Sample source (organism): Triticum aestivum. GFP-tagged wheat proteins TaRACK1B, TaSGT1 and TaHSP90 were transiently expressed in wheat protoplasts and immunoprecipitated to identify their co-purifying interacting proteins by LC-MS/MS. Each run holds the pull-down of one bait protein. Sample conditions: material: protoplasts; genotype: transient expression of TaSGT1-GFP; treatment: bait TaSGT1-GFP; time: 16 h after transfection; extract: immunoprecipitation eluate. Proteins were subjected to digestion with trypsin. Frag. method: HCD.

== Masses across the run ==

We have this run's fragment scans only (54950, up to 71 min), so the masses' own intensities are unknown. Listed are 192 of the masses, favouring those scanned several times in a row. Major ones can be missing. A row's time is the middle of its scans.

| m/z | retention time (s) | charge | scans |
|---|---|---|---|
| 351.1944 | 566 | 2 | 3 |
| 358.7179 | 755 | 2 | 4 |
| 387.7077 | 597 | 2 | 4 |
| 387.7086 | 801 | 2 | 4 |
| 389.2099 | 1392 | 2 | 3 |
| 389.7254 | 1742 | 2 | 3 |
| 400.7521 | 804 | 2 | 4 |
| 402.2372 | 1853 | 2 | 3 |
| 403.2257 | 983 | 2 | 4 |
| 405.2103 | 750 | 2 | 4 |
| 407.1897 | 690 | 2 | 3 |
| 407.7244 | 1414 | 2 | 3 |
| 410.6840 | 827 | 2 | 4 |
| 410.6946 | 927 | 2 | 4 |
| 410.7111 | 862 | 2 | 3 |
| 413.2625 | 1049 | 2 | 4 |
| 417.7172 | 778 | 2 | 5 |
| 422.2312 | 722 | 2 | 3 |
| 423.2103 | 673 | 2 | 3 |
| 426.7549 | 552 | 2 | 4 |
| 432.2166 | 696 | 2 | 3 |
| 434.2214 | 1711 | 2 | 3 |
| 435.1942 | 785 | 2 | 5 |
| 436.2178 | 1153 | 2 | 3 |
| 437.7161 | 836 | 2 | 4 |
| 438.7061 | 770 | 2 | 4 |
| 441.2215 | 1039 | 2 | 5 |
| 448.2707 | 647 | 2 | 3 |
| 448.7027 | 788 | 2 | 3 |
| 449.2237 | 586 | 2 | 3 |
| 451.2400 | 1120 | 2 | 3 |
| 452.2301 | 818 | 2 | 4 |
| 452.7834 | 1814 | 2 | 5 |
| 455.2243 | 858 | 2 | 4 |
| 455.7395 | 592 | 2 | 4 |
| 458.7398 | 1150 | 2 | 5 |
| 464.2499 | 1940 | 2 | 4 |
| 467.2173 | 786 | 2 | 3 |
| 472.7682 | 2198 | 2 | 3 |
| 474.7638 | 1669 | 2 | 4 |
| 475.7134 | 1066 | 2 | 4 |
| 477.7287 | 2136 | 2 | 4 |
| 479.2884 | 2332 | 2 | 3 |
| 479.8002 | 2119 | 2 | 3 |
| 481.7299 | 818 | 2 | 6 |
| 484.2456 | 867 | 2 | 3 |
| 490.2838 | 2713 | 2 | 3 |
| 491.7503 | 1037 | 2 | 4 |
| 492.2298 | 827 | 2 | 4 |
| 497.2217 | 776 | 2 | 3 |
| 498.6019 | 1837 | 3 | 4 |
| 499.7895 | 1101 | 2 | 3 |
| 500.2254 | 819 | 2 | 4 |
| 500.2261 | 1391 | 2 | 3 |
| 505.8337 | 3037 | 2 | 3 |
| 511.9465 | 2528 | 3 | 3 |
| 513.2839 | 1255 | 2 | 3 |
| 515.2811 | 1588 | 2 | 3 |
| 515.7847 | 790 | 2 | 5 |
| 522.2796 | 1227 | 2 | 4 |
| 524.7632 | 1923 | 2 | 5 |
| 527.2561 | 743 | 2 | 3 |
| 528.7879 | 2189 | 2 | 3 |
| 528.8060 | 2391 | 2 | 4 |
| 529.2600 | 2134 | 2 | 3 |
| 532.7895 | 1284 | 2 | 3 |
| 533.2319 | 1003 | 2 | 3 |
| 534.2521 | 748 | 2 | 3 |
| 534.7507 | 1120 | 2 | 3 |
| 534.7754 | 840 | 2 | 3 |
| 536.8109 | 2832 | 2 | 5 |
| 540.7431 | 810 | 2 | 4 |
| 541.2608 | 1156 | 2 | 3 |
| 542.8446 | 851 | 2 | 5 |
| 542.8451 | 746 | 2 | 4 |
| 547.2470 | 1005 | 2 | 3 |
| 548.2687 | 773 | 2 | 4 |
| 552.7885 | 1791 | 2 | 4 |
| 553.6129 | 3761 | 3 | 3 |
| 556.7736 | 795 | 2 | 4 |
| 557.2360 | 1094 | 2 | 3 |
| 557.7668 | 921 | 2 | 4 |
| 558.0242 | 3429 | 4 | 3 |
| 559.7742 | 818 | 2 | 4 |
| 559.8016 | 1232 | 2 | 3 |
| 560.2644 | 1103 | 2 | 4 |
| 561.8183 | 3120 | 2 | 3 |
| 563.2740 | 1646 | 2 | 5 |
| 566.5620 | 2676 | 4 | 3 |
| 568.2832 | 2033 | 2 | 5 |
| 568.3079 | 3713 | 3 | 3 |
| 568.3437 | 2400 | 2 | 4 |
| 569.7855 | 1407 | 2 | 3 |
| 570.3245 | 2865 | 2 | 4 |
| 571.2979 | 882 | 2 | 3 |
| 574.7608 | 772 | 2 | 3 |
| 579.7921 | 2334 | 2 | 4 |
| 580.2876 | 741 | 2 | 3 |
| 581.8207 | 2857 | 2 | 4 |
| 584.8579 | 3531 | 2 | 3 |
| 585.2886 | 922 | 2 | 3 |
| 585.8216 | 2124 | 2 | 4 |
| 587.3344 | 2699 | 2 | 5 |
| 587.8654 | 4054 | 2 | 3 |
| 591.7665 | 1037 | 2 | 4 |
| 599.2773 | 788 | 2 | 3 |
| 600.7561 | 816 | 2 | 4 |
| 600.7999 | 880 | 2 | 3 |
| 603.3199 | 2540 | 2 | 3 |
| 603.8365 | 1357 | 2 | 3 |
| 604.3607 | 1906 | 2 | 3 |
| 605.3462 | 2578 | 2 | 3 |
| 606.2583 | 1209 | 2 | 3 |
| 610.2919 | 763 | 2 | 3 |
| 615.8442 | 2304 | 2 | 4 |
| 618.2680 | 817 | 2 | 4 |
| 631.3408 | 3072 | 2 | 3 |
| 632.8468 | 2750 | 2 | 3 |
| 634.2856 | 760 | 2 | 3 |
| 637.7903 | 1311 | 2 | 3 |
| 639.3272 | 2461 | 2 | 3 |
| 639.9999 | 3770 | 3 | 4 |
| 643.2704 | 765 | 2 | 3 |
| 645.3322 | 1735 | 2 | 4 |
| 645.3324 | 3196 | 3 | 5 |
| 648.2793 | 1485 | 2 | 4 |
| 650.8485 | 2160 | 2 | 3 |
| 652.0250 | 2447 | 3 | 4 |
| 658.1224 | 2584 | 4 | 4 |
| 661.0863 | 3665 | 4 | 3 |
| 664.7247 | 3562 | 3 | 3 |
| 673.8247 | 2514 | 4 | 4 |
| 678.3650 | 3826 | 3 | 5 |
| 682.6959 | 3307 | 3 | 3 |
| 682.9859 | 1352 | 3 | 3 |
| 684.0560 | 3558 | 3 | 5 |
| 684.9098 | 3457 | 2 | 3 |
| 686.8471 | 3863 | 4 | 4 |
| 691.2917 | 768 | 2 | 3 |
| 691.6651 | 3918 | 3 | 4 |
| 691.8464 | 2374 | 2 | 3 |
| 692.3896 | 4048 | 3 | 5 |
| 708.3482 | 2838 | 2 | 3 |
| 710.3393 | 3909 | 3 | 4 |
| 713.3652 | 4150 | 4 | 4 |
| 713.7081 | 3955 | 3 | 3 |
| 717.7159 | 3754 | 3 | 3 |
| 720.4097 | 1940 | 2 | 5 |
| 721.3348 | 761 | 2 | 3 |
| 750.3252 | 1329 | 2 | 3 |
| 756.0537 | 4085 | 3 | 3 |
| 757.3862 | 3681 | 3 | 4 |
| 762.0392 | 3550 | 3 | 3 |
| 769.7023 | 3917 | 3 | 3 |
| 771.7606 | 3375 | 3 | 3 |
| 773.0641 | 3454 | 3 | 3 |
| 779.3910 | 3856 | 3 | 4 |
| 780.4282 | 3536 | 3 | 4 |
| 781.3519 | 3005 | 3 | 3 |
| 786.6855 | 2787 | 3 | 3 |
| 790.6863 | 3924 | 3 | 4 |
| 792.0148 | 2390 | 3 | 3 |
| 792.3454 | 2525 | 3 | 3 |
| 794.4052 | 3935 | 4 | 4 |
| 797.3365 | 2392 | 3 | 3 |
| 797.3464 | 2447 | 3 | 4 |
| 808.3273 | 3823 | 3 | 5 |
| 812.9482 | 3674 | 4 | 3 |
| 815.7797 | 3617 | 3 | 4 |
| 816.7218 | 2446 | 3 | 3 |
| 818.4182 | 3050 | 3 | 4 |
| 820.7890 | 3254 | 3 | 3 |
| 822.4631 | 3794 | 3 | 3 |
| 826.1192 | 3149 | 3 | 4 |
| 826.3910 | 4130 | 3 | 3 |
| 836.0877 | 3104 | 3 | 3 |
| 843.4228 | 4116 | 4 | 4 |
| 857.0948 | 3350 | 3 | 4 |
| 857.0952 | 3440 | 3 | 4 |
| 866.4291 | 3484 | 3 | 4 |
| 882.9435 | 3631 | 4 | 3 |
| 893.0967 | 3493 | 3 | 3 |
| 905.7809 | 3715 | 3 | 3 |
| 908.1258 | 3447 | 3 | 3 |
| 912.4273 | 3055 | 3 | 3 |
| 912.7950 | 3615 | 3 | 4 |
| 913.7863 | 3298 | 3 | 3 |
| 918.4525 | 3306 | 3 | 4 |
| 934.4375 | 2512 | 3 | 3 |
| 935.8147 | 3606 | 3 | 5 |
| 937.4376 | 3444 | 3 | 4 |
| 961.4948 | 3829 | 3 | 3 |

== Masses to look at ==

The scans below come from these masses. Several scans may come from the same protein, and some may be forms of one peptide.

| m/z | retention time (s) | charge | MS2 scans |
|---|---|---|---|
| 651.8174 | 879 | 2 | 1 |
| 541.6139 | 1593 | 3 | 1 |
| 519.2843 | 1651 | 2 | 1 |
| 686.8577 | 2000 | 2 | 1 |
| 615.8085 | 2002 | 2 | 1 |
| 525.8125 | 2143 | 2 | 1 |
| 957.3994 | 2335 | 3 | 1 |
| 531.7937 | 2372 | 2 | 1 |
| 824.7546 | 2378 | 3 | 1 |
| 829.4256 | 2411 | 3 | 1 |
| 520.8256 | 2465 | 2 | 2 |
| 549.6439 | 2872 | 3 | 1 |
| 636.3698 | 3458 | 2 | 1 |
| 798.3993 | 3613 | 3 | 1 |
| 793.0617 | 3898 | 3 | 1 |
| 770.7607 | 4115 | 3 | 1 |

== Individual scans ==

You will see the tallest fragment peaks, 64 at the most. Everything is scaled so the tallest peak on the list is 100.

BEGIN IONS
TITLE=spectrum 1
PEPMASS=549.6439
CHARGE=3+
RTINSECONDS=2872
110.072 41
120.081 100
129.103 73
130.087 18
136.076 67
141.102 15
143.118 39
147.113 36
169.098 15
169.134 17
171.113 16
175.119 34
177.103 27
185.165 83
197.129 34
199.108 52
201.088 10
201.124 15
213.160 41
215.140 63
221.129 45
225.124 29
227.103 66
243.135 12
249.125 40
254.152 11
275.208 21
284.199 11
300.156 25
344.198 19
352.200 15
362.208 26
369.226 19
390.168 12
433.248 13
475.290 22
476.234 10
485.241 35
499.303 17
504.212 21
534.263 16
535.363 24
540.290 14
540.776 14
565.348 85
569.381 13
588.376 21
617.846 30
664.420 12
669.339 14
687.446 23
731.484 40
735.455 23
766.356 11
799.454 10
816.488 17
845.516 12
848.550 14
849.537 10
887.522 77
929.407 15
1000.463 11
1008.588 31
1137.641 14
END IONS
Possible sequences:
#1 ELGLPEYNPVFIKK: 0.99
Fragment matches: 120.081 imm. F, 129.103 y1-H2O, 136.076 imm. Y, 215.140 a2, 731.484 y6, 147.113 y1, 1008.588 y8, 617.846 y10^2, 225.124 b2-H2O, 300.156 b3, 535.363 y4, 504.212 int(PEYN), 275.208 y2, 344.198 int(PVF), 130.087 y1-NH3, 1137.641 y9, 390.168 int(PEY), 243.135 b2, 284.199 int(LGL)
Probable second peptide in the scan: TFLAVPVPPR (2+), giving 175.119 y1, 249.125 b2, 362.208 b3, 369.226 y3, 433.248 b4, 565.348 y5, 664.420 y6, 735.455 y7

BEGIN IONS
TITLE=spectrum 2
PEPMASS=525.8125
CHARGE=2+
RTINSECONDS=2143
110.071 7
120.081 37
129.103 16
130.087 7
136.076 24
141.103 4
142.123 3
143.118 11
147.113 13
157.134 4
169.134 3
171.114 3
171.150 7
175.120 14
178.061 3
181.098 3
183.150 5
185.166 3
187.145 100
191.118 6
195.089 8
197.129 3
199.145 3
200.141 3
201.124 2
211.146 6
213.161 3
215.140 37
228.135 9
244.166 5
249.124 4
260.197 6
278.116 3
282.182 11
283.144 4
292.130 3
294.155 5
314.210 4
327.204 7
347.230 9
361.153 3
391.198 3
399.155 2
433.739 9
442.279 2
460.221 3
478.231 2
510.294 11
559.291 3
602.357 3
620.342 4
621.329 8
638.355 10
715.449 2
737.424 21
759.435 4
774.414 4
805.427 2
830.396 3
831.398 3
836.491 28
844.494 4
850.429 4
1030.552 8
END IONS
Possible sequences:
#1 TLVVQYSIK: 0.99
Fragment matches: 187.145 a2, 215.140 b2, 836.491 y7, 136.076 imm. Y, 737.424 y6, 129.103 y1-H2O, 147.113 y1, 510.294 y4, 638.355 y5, 347.230 y3, 228.135 int(VQ), 621.329 y5-NH3, 130.087 y1-NH3, 171.150 int(VV-CO), 327.204 int(VVQ), 260.197 y2, 774.414 b7-NH3, 314.210 b3, 620.342 y5-H2O, 200.141 int(VQ-CO), 292.130 int(QY), 185.166 int(LV-CO), 391.198 int(VQY), 199.145 int(VV), 197.129 b2-H2O, 213.161 int(LV), 201.124 int(SI), 478.231 int(VQYS)

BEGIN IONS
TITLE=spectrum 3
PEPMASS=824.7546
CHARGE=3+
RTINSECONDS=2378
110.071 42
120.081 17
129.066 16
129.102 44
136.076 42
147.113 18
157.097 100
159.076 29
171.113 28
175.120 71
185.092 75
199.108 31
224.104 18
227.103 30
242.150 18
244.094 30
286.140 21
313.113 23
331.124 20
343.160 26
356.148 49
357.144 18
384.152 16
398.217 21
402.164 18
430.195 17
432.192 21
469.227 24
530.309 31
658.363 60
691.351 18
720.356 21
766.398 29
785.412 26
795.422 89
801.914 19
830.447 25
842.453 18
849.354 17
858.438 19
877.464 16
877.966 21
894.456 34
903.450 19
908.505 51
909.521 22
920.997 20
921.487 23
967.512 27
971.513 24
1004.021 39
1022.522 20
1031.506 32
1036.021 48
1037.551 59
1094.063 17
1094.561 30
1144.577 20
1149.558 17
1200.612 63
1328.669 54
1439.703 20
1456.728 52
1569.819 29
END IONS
Possible sequences:
#1 SPTGSTTSALLQQYELHQQQVR: 0.99
Fragment matches: 157.097 a2, 795.422 y6, 185.092 b2, 175.120 y1, 1200.612 y9, 658.363 y5, 1037.551 y8, 1328.669 y10, 1456.728 y11, 908.505 y7, 1036.021 b19^2, 110.071 imm. H, 136.076 imm. Y, 199.108 int(PT), 530.309 y4, 1094.561 y19^2 iso1, 159.076 int(TG), 1569.819 y12, 171.113 int(PT-CO), 785.412 y12^2, 343.160 b4, 971.513 y16^2, 720.356 y11-NH3^2, 286.140 b3, 398.217 y6^2, 877.966 y14^2 iso1, 920.997 y15^2, 1144.577 b12, 1439.703 y11-NH3, 903.450 b10, 242.150 int(LQ), 1149.558 b21^2, 1094.063 y19^2, 430.195 b5, 877.464 y14^2

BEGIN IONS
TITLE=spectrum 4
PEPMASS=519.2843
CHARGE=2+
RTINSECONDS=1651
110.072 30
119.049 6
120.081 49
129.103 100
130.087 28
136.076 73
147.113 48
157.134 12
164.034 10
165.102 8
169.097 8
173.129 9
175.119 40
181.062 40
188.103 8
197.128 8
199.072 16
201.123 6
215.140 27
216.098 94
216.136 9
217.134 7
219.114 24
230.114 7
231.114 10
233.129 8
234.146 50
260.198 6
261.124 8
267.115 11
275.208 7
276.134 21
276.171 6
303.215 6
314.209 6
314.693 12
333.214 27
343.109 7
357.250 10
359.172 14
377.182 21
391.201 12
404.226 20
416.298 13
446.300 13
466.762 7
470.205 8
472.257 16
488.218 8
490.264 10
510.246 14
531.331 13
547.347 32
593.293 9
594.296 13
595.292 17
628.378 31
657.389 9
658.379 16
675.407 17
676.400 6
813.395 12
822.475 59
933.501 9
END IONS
Possible sequences:
#1 SQFQTLVSK: 0.99
Fragment matches: 129.103 y1-H2O, 216.098 b2, 822.475 y7, 234.146 y2, 120.081 imm. F, 147.113 y1, 547.347 y5, 130.087 y1-NH3, 333.214 y3, 215.140 y4-NH3^2, 377.182 int(FQT), 276.134 int(QF), 675.407 y6, 658.379 y6-NH3, 199.072 b2-NH3, 359.172 int(FQT-H2O), 446.300 y4, 490.264 int(FQTL), 933.501 y8-NH3, 216.136 y2-H2O, 657.389 y6-H2O, 188.103 a2, 230.114 int(QT), 466.762 y8-H2O^2, 314.209 int(TLV)
Probable second peptide in the scan: ALQHYAELPDIKR (3+), giving 175.119 y1, 303.215 y2, 416.298 y3, 531.331 y4, 628.378 y5, 813.395 b7

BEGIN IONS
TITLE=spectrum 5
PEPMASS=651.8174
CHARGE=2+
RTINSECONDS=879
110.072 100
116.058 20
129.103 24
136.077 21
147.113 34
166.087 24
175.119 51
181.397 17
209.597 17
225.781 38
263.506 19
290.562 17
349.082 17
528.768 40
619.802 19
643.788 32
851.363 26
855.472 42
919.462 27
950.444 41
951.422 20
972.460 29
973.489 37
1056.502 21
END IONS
Possible sequences: no peptide assigned

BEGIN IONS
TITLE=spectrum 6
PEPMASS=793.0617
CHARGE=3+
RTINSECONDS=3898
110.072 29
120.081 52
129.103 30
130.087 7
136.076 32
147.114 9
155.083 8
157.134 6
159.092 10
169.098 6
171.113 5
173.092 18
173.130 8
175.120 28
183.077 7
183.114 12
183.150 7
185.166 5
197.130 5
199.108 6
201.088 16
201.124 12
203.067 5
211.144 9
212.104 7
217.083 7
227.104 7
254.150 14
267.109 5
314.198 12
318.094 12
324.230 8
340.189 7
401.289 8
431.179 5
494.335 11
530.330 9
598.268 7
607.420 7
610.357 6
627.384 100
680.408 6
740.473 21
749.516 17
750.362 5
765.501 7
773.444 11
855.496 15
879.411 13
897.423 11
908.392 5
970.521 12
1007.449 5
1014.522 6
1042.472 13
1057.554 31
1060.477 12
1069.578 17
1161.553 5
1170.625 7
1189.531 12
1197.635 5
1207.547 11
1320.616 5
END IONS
Possible sequences:
#1 EAVSMIHEYFLSDDIPELIR: 0.99
Fragment matches: 627.384 y5, 120.081 imm. F, 136.076 imm. Y, 1057.554 y9, 110.072 imm. H, 175.120 y1, 740.473 y6, 173.092 a2, 201.088 b2, 855.496 y7, 879.411 b8-H2O, 1042.472 b9-H2O, 314.198 y5^2, 970.521 y8, 1060.477 b9, 201.124 int(LS), 1189.531 b10-H2O, 183.114 int(LS-H2O), 318.094 int(SDD), 1207.547 b10, 897.423 b8, 211.144 int(IP), 530.330 y4, 173.130 int(LS-CO), 401.289 y3, 183.150 int(IP-CO), 227.104 int(PE), 183.077 b2-H2O, 1170.625 y10, 340.189 int(IPE), 199.108 int(PE-CO), 610.357 y5-NH3, 750.362 b7-H2O, 203.067 int(SD), 1320.616 b11, 431.179 int(LSDD), 267.109 int(HE), 171.113 int(AV)

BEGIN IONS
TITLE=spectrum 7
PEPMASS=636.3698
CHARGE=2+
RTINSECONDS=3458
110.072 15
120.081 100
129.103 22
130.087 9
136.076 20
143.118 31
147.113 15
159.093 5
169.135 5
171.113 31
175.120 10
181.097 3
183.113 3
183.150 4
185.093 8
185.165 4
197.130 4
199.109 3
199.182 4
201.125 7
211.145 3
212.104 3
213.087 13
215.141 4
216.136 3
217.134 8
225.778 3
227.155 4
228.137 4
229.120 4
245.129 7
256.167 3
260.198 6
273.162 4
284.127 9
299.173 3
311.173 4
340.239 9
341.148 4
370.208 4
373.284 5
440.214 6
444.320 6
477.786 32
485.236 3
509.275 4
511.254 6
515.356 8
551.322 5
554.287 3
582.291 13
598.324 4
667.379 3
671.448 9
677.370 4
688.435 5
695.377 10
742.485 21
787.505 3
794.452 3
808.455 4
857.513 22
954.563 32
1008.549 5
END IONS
Possible sequences:
#1 AVFPDAGVAALLK: 0.99
Fragment matches: 120.081 imm. F, 954.563 y10, 477.786 y10^2, 143.118 a2, 171.113 b2, 857.513 y9, 129.103 y1-H2O, 742.485 y8, 147.113 y1, 213.087 int(PD), 130.087 y1-NH3, 671.448 y7, 284.127 int(PDA), 185.093 int(PD-CO), 515.356 y5, 217.134 int(FP-CO), 245.129 int(FP), 440.214 int(PDAGV), 511.254 int(PDAGVA), 260.198 y2, 444.320 y4, 551.322 y11^2, 373.284 y3, 228.137 int(AGV), 341.148 int(PDAG), 299.173 int(AGVA), 256.167 int(AAL)
Probable second peptide in the scan: VPTPNVSVVDLVVQVSKK (3+), giving 197.130 b2, 509.275 b5, 688.435 y6, 695.377 b7, 787.505 y7

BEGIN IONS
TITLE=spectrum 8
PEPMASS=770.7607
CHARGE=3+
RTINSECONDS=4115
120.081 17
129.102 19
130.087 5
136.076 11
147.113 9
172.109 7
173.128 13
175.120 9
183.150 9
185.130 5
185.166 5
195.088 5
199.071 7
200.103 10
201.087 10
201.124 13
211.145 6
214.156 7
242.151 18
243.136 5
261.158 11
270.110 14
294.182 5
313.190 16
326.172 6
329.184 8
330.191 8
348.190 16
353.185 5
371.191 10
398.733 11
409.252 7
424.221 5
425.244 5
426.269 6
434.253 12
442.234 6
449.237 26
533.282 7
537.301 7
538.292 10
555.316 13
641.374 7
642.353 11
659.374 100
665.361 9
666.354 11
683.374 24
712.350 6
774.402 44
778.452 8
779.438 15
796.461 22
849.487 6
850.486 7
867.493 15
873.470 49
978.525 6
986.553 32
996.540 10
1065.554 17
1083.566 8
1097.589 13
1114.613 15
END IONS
Possible sequences:
#1 QALLEQLAESLQLVDPLTSNK: 0.90
Fragment matches: 659.374 y6, 873.470 y8, 774.402 y7, 986.553 y9, 449.237 y4, 683.374 b6, 796.461 b7, 129.102 y1-H2O, 242.151 int(QL), 1065.554 b10-H2O, 348.190 y3, 313.190 b3, 779.438 b7-NH3, 1114.613 y10, 867.493 b8, 201.124 int(SL), 173.128 int(SL-CO), 1097.589 y10-NH3, 555.316 b5, 666.354 b6-NH3, 642.353 y6-NH3, 261.158 y2, 201.087 int(AE), 538.292 b5-NH3, 996.540 b9, 371.191 int(LEQ), 200.103 b2, 147.113 y1, 183.150 int(PL-CO), 665.361 b6-H2O, 330.191 y6^2, 778.452 b7-H2O, 1083.566 b10, 329.184 int(SLQ), 537.301 b5-H2O, 214.156 int(QL-CO), 172.109 a2, 326.172 int(DPL), 211.145 int(PL), 442.234 int(EQLA), 849.487 b8-H2O, 978.525 b9-H2O, 426.269 b4, 243.136 int(LE), 425.244 int(LVDP), 353.185 int(LEQ-H2O), 130.087 y1-NH3, 185.130 int(AL)

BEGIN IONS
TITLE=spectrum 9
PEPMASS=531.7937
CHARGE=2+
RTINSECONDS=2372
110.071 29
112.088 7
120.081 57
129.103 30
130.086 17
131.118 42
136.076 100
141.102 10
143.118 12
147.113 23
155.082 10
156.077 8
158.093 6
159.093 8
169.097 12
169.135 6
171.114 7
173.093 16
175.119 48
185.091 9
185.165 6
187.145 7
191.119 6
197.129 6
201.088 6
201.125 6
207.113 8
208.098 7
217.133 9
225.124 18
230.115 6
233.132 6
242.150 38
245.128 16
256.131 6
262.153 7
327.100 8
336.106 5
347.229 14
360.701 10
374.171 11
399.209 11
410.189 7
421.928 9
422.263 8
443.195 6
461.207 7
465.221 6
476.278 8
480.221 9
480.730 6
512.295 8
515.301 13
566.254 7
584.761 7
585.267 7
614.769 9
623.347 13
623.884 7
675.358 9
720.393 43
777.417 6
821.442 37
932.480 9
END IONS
Possible sequences:
#1 LQTPFESLK: 0.99
Fragment matches: 120.081 imm. F, 720.393 y6, 242.150 b2, 821.442 y7, 129.103 y1-H2O, 147.113 y1, 225.124 b2-NH3, 130.086 y1-NH3, 347.229 y3, 623.347 y5, 374.171 int(PFE), 360.701 y6^2, 932.480 y8-NH3, 476.278 y4, 461.207 int(PFES)

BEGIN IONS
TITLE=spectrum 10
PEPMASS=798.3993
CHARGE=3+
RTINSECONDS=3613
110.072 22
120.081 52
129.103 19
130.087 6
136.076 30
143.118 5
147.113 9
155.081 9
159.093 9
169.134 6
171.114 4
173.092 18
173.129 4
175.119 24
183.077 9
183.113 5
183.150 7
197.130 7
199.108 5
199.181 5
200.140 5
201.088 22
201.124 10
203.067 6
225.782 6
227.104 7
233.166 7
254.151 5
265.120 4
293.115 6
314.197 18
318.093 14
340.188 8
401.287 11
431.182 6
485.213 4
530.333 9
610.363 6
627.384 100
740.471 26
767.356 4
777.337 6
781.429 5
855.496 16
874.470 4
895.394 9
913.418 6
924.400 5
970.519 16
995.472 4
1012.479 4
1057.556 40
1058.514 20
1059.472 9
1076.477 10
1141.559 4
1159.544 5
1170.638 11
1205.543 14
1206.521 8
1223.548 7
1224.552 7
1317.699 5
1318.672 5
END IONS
Relative to scan 6, the neutral mass is about 16.01 Da heavier. Recurring here: that scan's y4, y5, y5^2, y6, y7, y8, y9 and y10. Shifted by that mass: that scan's b8 to 913.418, b9 to 1076.477, b10 to 1223.548.
Possible sequences:
#1 EAVSM[+15.9949]IHEYFLSDDIPELIR: 0.90
Fragment matches: 627.384 y5, 120.081 imm. F, 1057.556 y9, 136.076 imm. Y, 740.471 y6, 175.119 y1, 110.072 imm. H, 201.088 b2, 314.197 y5^2, 173.092 a2, 855.496 y7, 970.519 y8, 1205.543 b10-H2O, 318.093 int(SDD), 1170.638 y10, 401.287 y3, 201.124 int(LS), 1076.477 b9, 183.077 b2-H2O, 530.333 y4, 895.394 b8-H2O, 340.188 int(IPE), 1224.552 b10 iso1, 227.104 int(PE), 1223.548 b10, 293.115 int(EY), 431.182 int(LSDD), 610.363 y5-NH3, 203.067 int(SD), 913.418 b8, 1317.699 y11, 199.108 int(PE-CO), 1159.544 b10-CH4SO, 143.118 int(AV-CO), 183.113 int(LS-H2O), 173.129 int(LS-CO), 171.114 int(AV), 265.120 int(EY-CO), 1012.479 b9-CH4SO

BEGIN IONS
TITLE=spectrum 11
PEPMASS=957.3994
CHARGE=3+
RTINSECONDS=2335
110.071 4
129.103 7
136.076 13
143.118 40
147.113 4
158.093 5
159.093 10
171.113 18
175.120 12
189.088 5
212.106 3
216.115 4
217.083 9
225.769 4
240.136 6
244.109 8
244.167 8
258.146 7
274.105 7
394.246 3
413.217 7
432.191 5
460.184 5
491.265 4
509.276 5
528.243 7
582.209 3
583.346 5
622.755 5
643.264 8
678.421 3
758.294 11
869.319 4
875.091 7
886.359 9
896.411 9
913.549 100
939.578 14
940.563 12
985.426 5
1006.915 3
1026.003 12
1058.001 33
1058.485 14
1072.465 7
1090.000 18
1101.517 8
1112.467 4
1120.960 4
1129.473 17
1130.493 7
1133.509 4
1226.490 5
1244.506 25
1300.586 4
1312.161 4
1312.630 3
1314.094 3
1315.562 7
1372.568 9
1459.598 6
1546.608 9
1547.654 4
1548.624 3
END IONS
Possible sequences:
#1 AVSEGWLDSSYESSGAN[+0.9840]GSVQDDDHEK: 0.99
Fragment matches: 143.118 a2, 1244.506 y11, 171.113 b2, 1129.473 y10, 136.076 imm. Y, 758.294 y6, 159.093 imm. W, 886.359 y7, 1372.568 y13, 217.083 int(SE), 643.264 y5, 244.109 int(GW), 129.103 y1-H2O, 1315.562 y12, 413.217 y3, 258.146 b3, 274.105 int(SEG), 1072.465 y9, 528.243 y4, 240.136 b3-H2O, 1459.598 y14, 622.755 y11^2, 189.088 int(SE-CO), 1226.490 y11-H2O, 460.184 int(SEGW), 985.426 y8, 110.071 imm. H, 1120.960 y21^2, 216.115 int(GW-CO), 869.319 y7-NH3, 1112.467 y10-NH3, 147.113 y1, 1006.915 y19^2

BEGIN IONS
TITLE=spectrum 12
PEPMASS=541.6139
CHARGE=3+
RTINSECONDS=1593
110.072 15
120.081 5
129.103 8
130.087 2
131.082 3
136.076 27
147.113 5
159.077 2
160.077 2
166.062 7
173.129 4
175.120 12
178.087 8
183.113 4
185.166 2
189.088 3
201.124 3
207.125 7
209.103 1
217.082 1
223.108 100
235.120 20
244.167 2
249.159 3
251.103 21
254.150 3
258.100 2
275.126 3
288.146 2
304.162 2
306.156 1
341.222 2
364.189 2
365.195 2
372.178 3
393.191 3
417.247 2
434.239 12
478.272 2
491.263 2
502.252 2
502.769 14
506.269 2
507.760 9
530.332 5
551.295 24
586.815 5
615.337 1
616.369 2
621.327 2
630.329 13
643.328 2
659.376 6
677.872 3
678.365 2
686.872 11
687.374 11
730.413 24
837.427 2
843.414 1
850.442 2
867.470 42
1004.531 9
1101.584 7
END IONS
Possible sequences:
#1 SYLSAPHHAELLER: 0.99
Fragment matches: 223.108 a2, 867.470 y7, 136.076 imm. Y, 551.295 y9^2, 730.413 y6, 251.103 b2, 235.120 int(PH), 110.072 imm. H, 502.769 y8^2, 630.329 y11^2, 175.120 y1, 434.239 y7^2, 687.374 y12^2 iso1, 686.872 y12^2, 1004.531 y8, 207.125 int(PH-CO), 1101.584 y9, 659.376 y5, 530.332 y4, 586.815 y10^2, 183.113 int(LS-H2O), 173.129 int(LS-CO), 201.124 int(LS), 372.178 int(PHH), 677.872 y12-H2O^2, 131.082 int(SA-CO), 393.191 int(SAPH), 275.126 int(HH), 417.247 y3, 621.327 y11-H2O^2, 678.365 y12-NH3^2, 364.189 b3, 850.442 y7-NH3, 304.162 y2, 159.077 int(SA), 209.103 int(HA), 306.156 int(APH)

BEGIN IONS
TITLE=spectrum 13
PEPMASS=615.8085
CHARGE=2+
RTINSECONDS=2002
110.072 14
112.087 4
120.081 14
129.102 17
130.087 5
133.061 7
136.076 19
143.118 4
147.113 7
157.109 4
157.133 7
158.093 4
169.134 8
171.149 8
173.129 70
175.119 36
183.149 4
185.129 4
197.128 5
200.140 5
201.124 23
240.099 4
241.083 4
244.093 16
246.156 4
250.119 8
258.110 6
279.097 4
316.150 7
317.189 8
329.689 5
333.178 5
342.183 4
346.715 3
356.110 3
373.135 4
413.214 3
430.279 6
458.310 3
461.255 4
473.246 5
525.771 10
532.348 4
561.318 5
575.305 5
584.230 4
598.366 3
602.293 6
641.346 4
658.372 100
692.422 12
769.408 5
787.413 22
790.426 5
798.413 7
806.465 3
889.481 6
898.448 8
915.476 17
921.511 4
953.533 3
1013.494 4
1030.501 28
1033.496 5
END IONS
Possible sequences:
#1 SLDQEPMLAAR: 0.99
Fragment matches: 658.372 y6, 173.129 a2, 175.119 y1, 1030.501 y9, 201.124 b2, 787.413 y7, 915.476 y8, 244.093 int(DQ), 317.189 y3, 898.448 y8-NH3, 157.133 int(LA-CO), 316.150 b3, 430.279 y4, 258.110 int(QE), 769.408 y7-H2O, 329.689 y6^2, 561.318 y5, 112.087 imm. R-NH3, 158.093 y1-NH3, 342.183 int(PML), 185.129 int(LA), 157.109 y1-H2O, 641.346 y6-NH3, 246.156 y2, 240.099 int(QE-H2O), 373.135 int(DQE)

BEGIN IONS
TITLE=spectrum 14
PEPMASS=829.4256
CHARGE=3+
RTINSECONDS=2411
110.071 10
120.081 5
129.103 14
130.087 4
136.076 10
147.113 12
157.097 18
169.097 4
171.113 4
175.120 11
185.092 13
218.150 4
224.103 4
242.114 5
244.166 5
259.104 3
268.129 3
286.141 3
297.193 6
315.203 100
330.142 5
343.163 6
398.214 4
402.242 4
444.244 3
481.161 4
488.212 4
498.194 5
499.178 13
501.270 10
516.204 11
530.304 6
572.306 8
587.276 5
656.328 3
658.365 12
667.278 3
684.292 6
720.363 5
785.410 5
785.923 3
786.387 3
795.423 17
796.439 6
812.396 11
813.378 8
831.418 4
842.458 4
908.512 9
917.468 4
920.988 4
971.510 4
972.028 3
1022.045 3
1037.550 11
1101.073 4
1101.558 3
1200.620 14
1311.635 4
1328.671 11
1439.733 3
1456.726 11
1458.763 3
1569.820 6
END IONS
Possible sequences:
#1 SPTGTTTSALLQQYELHQQQVR: 0.99
Fragment matches: 157.097 a2, 795.423 y6, 1200.620 y9, 185.092 b2, 658.365 y5, 1328.671 y10, 1037.550 y8, 175.120 y1, 1456.726 y11, 110.071 imm. H, 136.076 imm. Y, 908.512 y7, 1569.820 y12, 343.163 b4, 530.304 y4, 720.363 y11-NH3^2, 785.410 y12^2, 920.988 y15^2, 917.468 b10, 971.510 y16^2, 1101.073 y19^2, 402.242 y3, 1311.635 y10-NH3, 398.214 y6^2, 268.129 b3-H2O, 286.141 b3, 1022.045 y17^2, 656.328 y10-NH3^2

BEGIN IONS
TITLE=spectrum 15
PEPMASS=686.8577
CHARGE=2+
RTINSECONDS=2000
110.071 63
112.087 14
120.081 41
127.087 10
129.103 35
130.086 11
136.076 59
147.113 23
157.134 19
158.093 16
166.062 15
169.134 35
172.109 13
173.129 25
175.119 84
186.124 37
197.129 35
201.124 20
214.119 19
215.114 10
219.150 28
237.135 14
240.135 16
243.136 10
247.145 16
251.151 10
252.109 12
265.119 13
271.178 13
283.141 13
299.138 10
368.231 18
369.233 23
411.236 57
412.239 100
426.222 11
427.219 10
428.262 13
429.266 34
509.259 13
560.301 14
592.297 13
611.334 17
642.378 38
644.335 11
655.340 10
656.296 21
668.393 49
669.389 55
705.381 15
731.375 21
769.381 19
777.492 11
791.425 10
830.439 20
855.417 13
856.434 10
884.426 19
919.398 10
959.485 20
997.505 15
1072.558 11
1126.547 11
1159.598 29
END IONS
Possible sequences:
#1 NVSLEVSSPGVER: 0.99
Fragment matches: 175.119 y1, 186.124 a2, 1159.598 y11, 731.375 y7, 830.439 y8, 959.485 y9, 214.119 b2, 158.093 y1-NH3, 112.087 imm. R-NH3, 283.141 b3-H2O, 644.335 y6, 1072.558 y10

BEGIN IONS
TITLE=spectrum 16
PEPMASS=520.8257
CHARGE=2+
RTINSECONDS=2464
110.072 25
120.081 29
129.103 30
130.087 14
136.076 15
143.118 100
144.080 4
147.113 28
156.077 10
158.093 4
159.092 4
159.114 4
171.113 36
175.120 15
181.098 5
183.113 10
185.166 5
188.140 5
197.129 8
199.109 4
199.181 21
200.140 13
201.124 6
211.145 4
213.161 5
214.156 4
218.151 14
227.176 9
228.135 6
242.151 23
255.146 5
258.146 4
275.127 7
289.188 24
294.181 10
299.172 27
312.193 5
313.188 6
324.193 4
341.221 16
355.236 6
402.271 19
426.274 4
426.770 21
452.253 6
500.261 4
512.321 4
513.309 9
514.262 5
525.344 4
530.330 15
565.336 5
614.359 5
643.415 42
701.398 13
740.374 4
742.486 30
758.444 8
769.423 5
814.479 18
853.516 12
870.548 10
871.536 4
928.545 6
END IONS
Possible sequences:
#1 GLQVLQIAAK: 0.99
Fragment matches: 143.118 a2, 643.415 y6, 171.113 b2, 129.103 y1-H2O, 742.486 y7, 147.113 y1, 299.172 b3, 289.188 y3, 242.151 int(LQ), 402.271 y4, 341.221 int(LQV), 530.330 y5, 218.151 y2, 130.087 y1-NH3, 200.140 y2-H2O, 853.516 y8-NH3, 870.548 y8, 513.309 y5-NH3, 228.135 int(QV), 313.188 int(QIA), 355.236 int(LQI), 201.124 y2-NH3, 185.166 int(VL-CO), 213.161 int(VL), 426.274 int(LQIA), 214.156 int(LQ-CO)

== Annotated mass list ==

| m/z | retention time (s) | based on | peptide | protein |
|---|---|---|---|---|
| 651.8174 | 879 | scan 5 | unlabelled | - |
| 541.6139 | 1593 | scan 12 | SYLSAPHHAELLER | MI domain-containing protein (A0A3B6TSY3) |
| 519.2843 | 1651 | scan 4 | SQFQTLVSK | MI domain-containing protein (A0A3B6TSY3) |
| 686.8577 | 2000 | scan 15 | NVSLEVSSPGVER | DUF7912 domain-containing protein (A0A3B6C7K7) |
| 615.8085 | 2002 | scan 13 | SLDQEPMLAAR | mRNA decay factor PAT1 domain-containing protein (A0A3B6LR73) |
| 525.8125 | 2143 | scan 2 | TLVVQYSIK | - |
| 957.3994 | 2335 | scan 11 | AVSEGWLDSSYESSGAN[+0.9840]GSVQDDDHEK | MI domain-containing protein (A0A3B6TSY3) |
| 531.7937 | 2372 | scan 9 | LQTPFESLK | DUF7912 domain-containing protein (A0A3B6C7K7) |
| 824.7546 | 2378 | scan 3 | SPTGSTTSALLQQYELHQQQVR | MI domain-containing protein (A0A3B6TSY3) |
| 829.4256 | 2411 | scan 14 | SPTGTTTSALLQQYELHQQQVR | a variant or close relative of MI domain-containing protein (A0A3B6TSY3) |
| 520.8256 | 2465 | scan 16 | GLQVLQIAAK | MI domain-containing protein (A0A3B6TSY3) |
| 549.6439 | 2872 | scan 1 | ELGLPEYNPVFIKK | MI domain-containing protein (A0A3B6TSY3) |
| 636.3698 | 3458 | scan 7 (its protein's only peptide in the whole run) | AVFPDAGVAALLK | DUF1995 domain-containing protein (A0A3B6R9C8) (rests on one peptide) |
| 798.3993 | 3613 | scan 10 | EAVSM[+15.9949]IHEYFLSDDIPELIR | MI domain-containing protein (A0A3B6TSY3) |
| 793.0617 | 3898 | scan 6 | EAVSMIHEYFLSDDIPELIR | MI domain-containing protein (A0A3B6TSY3) |
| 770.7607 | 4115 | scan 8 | QALLEQLAESLQLVDPLTSNK | mRNA decay factor PAT1 domain-containing protein (A0A3B6LR73) |

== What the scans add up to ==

- Scans 1, 3, 4, 6, 10, 11, 12, 14 and 16: 8 peptides of MI domain-containing protein (LOC123169343, A0A3B6TSY3) or of its close relatives.
- Scans 8 and 13: 2 peptides of mRNA decay factor PAT1 domain-containing protein (LOC123112877, A0A3B6LR73). These scans cover residues 436-446 and 483-503 of its 738 residues.
- Scans 9 and 15: 2 peptides of DUF7912 domain-containing protein (LOC123045518, A0A3B6C7K7). These scans cover residues 228-240 and 318-326 of its 334 residues.